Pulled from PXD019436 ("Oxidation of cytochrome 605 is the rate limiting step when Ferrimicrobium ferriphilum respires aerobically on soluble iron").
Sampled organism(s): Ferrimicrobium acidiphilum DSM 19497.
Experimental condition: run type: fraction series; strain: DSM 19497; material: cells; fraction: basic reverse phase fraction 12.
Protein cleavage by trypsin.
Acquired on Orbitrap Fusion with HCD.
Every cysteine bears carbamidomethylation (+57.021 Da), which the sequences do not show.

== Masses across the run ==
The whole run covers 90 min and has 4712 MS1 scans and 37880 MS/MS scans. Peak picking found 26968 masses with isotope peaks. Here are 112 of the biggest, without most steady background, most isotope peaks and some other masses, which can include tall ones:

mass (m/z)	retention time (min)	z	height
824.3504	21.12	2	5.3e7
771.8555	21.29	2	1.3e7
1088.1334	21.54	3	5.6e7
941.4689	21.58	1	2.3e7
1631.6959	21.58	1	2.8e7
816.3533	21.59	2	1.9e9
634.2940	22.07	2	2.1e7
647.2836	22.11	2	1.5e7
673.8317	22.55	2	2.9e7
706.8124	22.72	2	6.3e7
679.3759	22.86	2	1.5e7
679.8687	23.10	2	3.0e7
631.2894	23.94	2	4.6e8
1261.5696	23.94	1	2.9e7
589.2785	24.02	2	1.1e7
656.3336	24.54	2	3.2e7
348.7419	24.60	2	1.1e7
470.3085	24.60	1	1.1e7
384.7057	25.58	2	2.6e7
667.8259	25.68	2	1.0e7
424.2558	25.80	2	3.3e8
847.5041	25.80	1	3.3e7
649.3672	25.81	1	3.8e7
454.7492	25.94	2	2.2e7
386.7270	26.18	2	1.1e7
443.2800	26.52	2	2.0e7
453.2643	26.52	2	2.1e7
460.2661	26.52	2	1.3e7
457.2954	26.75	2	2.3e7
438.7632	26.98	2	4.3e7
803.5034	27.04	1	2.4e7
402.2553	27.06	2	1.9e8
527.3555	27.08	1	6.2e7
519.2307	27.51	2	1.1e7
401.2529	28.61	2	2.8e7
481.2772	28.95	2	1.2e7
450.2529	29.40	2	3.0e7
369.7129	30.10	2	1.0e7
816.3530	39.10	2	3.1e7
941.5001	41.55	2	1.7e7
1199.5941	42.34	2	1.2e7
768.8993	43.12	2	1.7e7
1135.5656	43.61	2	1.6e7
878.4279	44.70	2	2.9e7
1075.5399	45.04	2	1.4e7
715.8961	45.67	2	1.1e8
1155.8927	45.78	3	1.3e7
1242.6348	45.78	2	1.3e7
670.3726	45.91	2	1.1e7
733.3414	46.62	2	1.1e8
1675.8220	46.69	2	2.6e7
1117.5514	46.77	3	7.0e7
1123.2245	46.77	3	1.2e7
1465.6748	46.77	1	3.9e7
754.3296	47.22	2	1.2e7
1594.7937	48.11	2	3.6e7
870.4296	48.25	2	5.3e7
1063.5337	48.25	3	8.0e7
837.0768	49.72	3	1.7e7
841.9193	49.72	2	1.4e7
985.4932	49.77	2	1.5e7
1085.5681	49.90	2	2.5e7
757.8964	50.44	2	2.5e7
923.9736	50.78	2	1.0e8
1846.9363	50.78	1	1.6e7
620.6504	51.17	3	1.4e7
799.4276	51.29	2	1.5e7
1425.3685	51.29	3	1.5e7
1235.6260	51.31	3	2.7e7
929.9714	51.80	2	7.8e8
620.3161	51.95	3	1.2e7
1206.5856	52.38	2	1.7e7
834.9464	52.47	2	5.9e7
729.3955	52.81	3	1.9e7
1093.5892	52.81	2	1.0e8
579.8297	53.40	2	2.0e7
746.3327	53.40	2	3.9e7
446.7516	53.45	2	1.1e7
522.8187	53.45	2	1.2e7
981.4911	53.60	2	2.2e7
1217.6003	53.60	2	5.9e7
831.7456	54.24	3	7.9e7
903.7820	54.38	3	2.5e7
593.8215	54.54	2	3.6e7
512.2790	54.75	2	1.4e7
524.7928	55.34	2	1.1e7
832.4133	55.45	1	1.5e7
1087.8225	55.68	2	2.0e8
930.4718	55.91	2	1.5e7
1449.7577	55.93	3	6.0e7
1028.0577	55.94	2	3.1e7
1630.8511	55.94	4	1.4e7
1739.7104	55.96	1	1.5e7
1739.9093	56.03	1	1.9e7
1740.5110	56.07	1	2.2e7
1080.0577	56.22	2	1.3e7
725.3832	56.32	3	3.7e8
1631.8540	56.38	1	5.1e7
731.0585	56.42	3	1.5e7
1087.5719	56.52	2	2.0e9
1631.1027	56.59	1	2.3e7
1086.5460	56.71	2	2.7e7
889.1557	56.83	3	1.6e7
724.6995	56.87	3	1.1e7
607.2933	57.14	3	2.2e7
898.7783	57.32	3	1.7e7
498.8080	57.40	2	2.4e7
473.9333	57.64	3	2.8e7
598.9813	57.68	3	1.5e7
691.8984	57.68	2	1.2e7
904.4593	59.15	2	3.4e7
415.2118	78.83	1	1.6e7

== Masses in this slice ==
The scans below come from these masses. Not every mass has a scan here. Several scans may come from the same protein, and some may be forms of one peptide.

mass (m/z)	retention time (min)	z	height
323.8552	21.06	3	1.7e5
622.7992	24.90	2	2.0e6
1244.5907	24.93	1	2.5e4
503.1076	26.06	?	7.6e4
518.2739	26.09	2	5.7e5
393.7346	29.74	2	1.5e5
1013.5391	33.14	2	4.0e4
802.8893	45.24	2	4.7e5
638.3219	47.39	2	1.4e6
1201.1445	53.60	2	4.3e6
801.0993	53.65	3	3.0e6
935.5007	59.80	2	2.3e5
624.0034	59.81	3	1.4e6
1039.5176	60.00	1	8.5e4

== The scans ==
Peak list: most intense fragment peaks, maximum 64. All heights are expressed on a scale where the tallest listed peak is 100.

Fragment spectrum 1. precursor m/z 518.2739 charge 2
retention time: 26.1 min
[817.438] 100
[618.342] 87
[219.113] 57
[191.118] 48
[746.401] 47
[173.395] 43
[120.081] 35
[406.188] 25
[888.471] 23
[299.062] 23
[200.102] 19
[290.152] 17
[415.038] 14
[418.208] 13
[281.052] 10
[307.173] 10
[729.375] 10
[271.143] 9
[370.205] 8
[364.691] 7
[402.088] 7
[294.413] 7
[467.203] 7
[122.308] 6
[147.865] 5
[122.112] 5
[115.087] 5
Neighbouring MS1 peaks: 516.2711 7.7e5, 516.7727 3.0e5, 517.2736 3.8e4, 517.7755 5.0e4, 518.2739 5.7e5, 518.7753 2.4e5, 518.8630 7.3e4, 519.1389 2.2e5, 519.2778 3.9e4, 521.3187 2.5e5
Best hit: FAAQVLCAR [firm]
From: Gamma-glutamylputrescine oxidoreductase (puuB2, A0A0D8FXG9)
Assigned peaks: y7 (817.438) | y5 (618.342) | b2 (219.113) | a2 (191.118) | y6 (746.401) | imm(F) (120.081) | y3 (406.188) | y8 (888.471) | int AQ (200.102) | b3 (290.152) | b4 (418.208) | y6-NH3 (729.375) | int AAQ (271.143)

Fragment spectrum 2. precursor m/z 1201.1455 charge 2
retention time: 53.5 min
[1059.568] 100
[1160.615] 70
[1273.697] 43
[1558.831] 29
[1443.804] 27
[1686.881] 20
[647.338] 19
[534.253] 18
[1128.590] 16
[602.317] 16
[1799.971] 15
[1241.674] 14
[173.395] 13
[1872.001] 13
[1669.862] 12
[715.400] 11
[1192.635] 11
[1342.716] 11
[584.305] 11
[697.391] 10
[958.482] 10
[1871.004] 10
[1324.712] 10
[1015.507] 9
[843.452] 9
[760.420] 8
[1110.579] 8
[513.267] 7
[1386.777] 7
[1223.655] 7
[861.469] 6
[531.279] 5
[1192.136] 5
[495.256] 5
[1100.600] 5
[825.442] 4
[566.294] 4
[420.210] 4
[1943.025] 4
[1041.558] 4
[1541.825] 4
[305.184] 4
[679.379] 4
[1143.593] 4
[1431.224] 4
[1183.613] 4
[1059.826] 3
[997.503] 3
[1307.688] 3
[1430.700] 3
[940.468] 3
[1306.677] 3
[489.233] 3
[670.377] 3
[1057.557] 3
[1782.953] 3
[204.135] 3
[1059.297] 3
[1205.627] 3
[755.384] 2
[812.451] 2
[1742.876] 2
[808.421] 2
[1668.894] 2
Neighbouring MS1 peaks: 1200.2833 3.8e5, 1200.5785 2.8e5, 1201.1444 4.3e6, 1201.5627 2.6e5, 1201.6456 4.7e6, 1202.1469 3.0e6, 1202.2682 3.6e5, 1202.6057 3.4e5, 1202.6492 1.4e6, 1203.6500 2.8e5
Best hit: LATSSAALQDGLLTPTTIINDTGK [firm]
From: Penicillin-binding protein PbpB (pbpB1, A0A0D8FXR8)
Assigned peaks: y10 (1059.568) | y11 (1160.615) | y12 (1273.697) | y15 (1558.831) | y14 (1443.804) | y16 (1686.881) | y6 (647.338) | y5 (534.253) | b12 (1128.590) | b7 (602.317) | y17 (1799.971) | b13 (1241.674) | y18 13C (1872.001) | y16-NH3 (1669.862) | b8 (715.400) | precursor-NH3 2+ (1192.635) | b14 (1342.716) | b7-H2O (584.305) | b8-H2O (697.391) | b10 (958.482) | y18 (1871.004) | b14-H2O (1324.712) | b11 (1015.507) | b9 (843.452) | y7 (760.420) | b12-H2O (1110.579) | b6-H2O (513.267) | y13 (1386.777) | b13-H2O (1223.655) | y8 (861.469) | b6 (531.279) | precursor-H2O 2+ (1192.136) | a12 (1100.600) | b9-H2O (825.442) | y4 (420.210) | y10-H2O (1041.558) | y15-NH3 (1541.825) | y3 (305.184) | y11-NH3 (1143.593) | b11-H2O (997.503) | b10-H2O (940.468) | y17-NH3 (1782.953) | y2 (204.135) | y16-H2O (1668.894)

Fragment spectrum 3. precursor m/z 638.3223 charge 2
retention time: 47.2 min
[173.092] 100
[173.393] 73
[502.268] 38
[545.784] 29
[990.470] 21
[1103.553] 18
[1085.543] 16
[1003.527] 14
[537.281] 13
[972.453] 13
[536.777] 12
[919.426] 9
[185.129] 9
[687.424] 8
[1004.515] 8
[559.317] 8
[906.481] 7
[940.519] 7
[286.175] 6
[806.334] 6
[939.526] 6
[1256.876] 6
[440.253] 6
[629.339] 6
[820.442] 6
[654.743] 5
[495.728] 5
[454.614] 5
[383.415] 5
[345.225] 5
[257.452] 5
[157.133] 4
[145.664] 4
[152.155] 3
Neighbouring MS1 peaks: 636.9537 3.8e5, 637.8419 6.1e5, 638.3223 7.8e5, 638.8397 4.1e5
Best hit: YGWGSPTGIALPG [good]
From: Penicillin-binding protein PbpB (pbpB1, A0A0D8FXR8)
Assigned peaks: y2 (173.092) | b10 (990.470) | b11 (1103.553) | b11-H2O (1085.543) | b10-H2O (972.453) | b9 (919.426) | y3 (286.175) | b8 (806.334)

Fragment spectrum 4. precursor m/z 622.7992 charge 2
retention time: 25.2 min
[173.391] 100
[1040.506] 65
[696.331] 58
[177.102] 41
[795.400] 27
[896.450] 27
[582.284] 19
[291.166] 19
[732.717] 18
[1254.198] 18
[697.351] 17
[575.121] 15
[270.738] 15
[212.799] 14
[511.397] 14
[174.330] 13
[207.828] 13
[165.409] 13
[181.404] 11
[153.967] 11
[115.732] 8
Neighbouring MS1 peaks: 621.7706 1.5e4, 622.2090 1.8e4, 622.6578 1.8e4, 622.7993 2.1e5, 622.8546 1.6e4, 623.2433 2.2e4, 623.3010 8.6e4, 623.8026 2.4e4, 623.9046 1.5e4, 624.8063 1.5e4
Best hit: GFGSTVNGSFSGK [firm]
From: Aspartate-proton symporter (yveA2, A0A0D8FWT5)
Assigned peaks: y11 (1040.506) | y7 (696.331) | a2 (177.102) | y8 (795.400) | y9 (896.450) | y6 (582.284) | y3 (291.166)

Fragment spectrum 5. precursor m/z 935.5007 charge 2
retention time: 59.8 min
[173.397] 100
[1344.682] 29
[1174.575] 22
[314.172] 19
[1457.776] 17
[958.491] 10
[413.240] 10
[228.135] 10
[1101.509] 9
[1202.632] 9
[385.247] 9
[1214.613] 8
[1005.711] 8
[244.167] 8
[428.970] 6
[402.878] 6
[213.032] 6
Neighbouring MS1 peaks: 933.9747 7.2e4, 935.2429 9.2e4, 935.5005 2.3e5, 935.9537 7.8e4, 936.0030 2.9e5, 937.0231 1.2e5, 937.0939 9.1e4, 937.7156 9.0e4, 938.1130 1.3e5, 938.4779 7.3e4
Best hit: VVDVLGLSQ[+0.9840]YEATLHPK [good]
From: Penicillin-binding protein PbpB (pbpB1, A0A0D8FXR8)
Assigned peaks: y12 (1344.682) | y10 (1174.575) | b3 (314.172) | y13 (1457.776) | y8 (958.491) | b4 (413.240) | a4 (385.247) | y2 (244.167)

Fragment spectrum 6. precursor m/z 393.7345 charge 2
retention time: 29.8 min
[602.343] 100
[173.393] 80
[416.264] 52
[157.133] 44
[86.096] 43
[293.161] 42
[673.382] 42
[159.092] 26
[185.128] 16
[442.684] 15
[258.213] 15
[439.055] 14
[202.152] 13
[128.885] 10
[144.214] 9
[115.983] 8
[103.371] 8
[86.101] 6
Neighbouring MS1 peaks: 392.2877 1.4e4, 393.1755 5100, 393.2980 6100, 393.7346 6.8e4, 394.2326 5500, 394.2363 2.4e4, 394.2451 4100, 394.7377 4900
Best hit: LAWGLAR [good]
From: Gamma-glutamylputrescine oxidoreductase (puuB2, A0A0D8FXG9)
Assigned peaks: y5 (602.343) | y4 (416.264) | a2 (157.133) | imm(L/I) (86.096) | y5-NH3 2+ (293.161) | y6 (673.382) | imm(W) (159.092) | b2 (185.128)

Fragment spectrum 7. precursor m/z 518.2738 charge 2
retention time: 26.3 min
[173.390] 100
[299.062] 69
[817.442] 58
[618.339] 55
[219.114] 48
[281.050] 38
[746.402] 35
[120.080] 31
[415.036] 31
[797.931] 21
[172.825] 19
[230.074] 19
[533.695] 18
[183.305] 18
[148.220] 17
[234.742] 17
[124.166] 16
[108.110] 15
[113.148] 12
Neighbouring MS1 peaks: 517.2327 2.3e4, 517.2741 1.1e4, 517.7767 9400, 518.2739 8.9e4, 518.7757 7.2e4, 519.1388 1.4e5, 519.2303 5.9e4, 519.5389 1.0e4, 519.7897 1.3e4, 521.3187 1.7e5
The same precursor as scan 1 and at about the same time. Recurring here: scan 1's b2, y5, y6 and y7.
Best hit: FAAQVLCAR [good]
From: Gamma-glutamylputrescine oxidoreductase (puuB2, A0A0D8FXG9)
Assigned peaks: y7 (817.442) | y5 (618.339) | b2 (219.114) | y6 (746.402) | imm(F) (120.080)

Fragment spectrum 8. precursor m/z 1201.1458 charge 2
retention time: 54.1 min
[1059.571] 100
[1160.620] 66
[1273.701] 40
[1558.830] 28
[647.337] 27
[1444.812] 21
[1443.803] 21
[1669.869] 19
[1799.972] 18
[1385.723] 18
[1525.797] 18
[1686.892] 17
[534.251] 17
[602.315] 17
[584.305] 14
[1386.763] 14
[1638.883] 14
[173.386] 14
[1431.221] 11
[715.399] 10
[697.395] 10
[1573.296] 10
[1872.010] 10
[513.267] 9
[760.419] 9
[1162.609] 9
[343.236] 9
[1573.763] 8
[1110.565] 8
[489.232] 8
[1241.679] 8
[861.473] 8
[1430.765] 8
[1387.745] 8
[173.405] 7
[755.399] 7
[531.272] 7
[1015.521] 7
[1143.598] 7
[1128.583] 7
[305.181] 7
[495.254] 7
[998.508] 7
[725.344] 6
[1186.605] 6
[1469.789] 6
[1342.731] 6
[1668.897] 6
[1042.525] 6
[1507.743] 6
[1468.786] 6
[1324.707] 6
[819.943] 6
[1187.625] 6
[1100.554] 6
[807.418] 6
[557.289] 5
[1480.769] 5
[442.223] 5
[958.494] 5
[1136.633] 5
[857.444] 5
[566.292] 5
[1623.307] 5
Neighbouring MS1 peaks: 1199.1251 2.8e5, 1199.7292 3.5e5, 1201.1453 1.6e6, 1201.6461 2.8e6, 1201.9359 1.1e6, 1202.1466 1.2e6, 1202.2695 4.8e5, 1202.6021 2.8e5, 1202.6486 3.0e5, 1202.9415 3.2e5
The same precursor as scan 2. The peaks in common include scan 2's y10, y11, y12, y13, y14, y15, y16 and y17.
Best hit: LATSSAALQDGLLTPTTIINDTGK [firm]
From: Penicillin-binding protein PbpB (pbpB1, A0A0D8FXR8)
Assigned peaks: y10 (1059.571) | y11 (1160.620) | y12 (1273.701) | y15 (1558.830) | y6 (647.337) | y14 13C (1444.812) | y14 (1443.803) | y16-NH3 (1669.869) | y17 (1799.972) | y16 (1686.892) | y5 (534.251) | b7 (602.315) | b7-H2O (584.305) | y13 (1386.763) | b8 (715.399) | b8-H2O (697.395) | b6-H2O (513.267) | y7 (760.419) | b12-H2O (1110.565) | b13 (1241.679) | y8 (861.473) | b6 (531.272) | b11 (1015.521) | y11-NH3 (1143.598) | b12 (1128.583) | y3 (305.181) | b14 (1342.731) | y16-H2O (1668.897) | y10-NH3 (1042.525) | b14-H2O (1324.707) | y22-NH3 2+ (1100.554) | b5-H2O (442.223) | b10 (958.494)

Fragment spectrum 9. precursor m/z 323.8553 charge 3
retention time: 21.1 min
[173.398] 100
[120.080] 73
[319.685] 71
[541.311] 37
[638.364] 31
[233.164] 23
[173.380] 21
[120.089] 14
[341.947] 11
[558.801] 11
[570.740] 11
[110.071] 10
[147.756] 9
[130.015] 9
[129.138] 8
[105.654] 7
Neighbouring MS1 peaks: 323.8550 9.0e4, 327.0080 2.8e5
Best hit: FIAPGLHSK [good]
From: Sec-independent protein translocase protein TatC (tatC, A0A0D8FXD0)
Assigned peaks: imm(F) (120.080) | y6 2+ (319.685) | y5 (541.311) | y6 (638.364) | a2 (233.164) | imm(H) (110.071)

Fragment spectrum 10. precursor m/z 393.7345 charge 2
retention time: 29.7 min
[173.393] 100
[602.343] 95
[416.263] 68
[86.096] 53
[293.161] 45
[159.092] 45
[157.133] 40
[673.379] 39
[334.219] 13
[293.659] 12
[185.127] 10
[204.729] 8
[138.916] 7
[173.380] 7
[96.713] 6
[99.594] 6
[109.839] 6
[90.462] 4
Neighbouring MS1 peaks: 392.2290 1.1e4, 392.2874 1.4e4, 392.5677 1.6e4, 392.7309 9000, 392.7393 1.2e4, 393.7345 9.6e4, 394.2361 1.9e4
The same precursor as scan 6 and at about the same time. Recurring here: scan 6's b2, y4, y5 and y6.
Best hit: LAWGLAR [good]
From: Gamma-glutamylputrescine oxidoreductase (puuB2, A0A0D8FXG9)
Assigned peaks: y5 (602.343) | y4 (416.263) | imm(L/I) (86.096) | y5-NH3 2+ (293.161) | imm(W) (159.092) | a2 (157.133) | y6 (673.379) | b2 (185.127)

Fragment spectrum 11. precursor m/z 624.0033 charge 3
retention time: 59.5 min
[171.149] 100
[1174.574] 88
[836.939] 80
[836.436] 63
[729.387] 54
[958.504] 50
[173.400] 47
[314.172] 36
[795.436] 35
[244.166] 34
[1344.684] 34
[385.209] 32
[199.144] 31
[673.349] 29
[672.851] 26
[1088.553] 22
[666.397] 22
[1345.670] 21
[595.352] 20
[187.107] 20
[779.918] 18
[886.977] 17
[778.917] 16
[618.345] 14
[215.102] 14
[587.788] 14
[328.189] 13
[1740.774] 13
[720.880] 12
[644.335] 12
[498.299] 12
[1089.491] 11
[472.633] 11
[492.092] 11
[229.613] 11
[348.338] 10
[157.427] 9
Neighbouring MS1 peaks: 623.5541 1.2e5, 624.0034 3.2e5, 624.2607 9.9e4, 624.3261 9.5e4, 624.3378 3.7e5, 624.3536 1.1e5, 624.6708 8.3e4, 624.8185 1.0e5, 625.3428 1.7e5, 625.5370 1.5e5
Same neutral mass as scan 5, in a different charge state and at about the same time. The peaks in common include scan 5's b3, y2, y8, y10 and y12.
Best hit: VVDVLGLSQ[+0.9840]YEATLHPK [good]
From: Penicillin-binding protein PbpB (pbpB1, A0A0D8FXR8)
Assigned peaks: a2 (171.149) | y10 (1174.574) | y15 2+ 13C (836.939) | y15 2+ (836.436) | y13 2+ (729.387) | y8 (958.504) | b3 (314.172) | y7 (795.436) | y2 (244.166) | y12 (1344.684) | int DVLG (385.209) | b2 (199.144) | y12 2+ 13C (673.349) | y12 2+ (672.851) | y6 (666.397) | y5 (595.352) | int VD-CO (187.107) | y14 2+ (778.917) | int VD (215.102) | y10 2+ (587.788) | int DVL (328.189) | y13-NH3 2+ (720.880) | y11 2+ (644.335)

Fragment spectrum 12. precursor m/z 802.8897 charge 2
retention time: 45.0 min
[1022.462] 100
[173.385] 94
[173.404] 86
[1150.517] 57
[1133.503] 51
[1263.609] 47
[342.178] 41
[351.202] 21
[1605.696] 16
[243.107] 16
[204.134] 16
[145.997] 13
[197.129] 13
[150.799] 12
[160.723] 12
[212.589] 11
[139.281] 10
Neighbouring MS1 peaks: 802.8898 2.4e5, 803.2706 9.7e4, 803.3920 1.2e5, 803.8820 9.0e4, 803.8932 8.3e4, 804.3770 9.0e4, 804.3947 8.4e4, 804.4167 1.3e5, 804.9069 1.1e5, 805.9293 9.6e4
Best hit: VNQLQGSYNSYFGK [good]
From: Penicillin-binding protein PbpB (pbpB1, A0A0D8FXR8)
Assigned peaks: y9 (1022.462) | y10 (1150.517) | y10-NH3 (1133.503) | y11 (1263.609) | b3 (342.178) | y3 (351.202) | int NQ (243.107) | y2 (204.134)

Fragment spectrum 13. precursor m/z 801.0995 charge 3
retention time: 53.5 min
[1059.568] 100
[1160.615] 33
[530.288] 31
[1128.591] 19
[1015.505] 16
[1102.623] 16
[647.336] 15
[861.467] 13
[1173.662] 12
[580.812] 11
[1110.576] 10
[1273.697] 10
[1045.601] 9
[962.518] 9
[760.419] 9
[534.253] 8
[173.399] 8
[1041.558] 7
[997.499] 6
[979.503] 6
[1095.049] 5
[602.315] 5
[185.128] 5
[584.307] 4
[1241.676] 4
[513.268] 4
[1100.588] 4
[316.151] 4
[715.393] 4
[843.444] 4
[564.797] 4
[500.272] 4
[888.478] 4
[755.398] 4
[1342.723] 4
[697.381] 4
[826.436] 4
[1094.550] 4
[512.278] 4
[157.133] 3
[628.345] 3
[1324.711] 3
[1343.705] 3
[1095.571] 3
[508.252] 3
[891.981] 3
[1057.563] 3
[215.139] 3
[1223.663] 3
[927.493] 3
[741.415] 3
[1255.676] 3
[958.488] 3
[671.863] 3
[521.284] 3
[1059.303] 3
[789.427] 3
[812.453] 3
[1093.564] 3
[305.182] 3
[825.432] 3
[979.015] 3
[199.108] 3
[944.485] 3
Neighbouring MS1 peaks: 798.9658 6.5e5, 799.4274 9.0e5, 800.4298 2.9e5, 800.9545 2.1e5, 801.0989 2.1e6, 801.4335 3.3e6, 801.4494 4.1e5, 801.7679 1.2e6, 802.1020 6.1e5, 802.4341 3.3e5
Same neutral mass as scan 2, in a different charge state and at about the same time. Shared peaks include scan 2's y3, y5, y6, y7, y8, y10, y11 and y12.
Best hit: LATSSAALQDGLLTPTTIINDTGK [firm]
From: Penicillin-binding protein PbpB (pbpB1, A0A0D8FXR8)
Assigned peaks: y10 (1059.568) | y11 (1160.615) | y10 2+ (530.288) | b12 (1128.591) | b11 (1015.505) | y6 (647.336) | y8 (861.467) | y11 2+ (580.812) | b12-H2O (1110.576) | y12 (1273.697) | y9 (962.518) | y7 (760.419) | y5 (534.253) | y10-H2O (1041.558) | b11-H2O (997.499) | b7 (602.315) | b2 (185.128) | b7-H2O (584.307) | b13 (1241.676) | b6-H2O (513.268) | a12 (1100.588) | b8 (715.393) | b14 (1342.723) | b9-NH3 (826.436) | a2 (157.133) | y12-H2O 2+ (628.345) | b14-H2O (1324.711) | y17-NH3 2+ (891.981) | int LT (215.139) | b13-H2O (1223.663) | y18-NH3 2+ (927.493) | b10 (958.488) | y10-H2O 2+ (521.284) | y3 (305.182) | int TP (199.108)

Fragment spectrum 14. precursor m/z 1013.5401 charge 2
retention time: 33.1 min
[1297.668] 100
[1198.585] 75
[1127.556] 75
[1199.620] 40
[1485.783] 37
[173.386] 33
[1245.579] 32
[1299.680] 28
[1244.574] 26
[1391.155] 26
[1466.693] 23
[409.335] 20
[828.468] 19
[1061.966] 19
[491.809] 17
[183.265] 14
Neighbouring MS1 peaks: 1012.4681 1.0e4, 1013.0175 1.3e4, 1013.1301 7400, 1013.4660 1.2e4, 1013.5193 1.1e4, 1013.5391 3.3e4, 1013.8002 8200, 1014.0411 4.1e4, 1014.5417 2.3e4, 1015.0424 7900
Best hit: IVSNTTIVAGQ[+0.9840]SSYLSSVAK [tentative]
From: Leucine-binding protein domain-containing protein (FEAC_21700, A0A0D8FSZ8), if the peptide is right
Assigned peaks: y13 (1297.668) | y12 (1198.585) | y11 (1127.556) | b8 (828.468)

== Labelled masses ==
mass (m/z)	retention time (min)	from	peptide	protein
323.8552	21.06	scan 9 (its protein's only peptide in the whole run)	FIAPGLHSK	tatC (rests on one peptide)
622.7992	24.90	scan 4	GFGSTVNGSFSGK	yveA2
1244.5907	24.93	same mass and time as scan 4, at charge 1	GFGSTVNGSFSGK	yveA2
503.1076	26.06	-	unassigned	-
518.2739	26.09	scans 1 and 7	FAAQVLCAR	puuB2
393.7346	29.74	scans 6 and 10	LAWGLAR	puuB2
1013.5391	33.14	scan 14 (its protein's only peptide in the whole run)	IVSNTTIVAGQ[+0.9840]SSYLSSVAK (only a guess)	Leucine-binding protein domain-containing protein (A0A0D8FSZ8), if the peptide is right (rests on one peptide)
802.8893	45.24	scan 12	VNQLQGSYNSYFGK	pbpB1
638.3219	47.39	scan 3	YGWGSPTGIALPG	pbpB1
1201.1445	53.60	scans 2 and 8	LATSSAALQDGLLTPTTIINDTGK	pbpB1
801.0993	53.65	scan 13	LATSSAALQDGLLTPTTIINDTGK	pbpB1
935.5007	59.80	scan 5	VVDVLGLSQ[+0.9840]YEATLHPK	pbpB1
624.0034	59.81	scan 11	VVDVLGLSQ[+0.9840]YEATLHPK	pbpB1
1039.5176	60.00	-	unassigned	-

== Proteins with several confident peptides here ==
- Scans 1, 6, 7 and 10: 2 peptides of Gamma-glutamylputrescine oxidoreductase (puuB2, A0A0D8FXG9). These scans cover residues 199-205 and 397-405 of its 469 residues.
- Scans 2, 3, 5, 8, 11, 12 and 13: 4 peptides of Penicillin-binding protein PbpB (pbpB1, A0A0D8FXR8). These scans cover residues 77-93, 258-271, 342-365 and 429-441 of its 691 residues.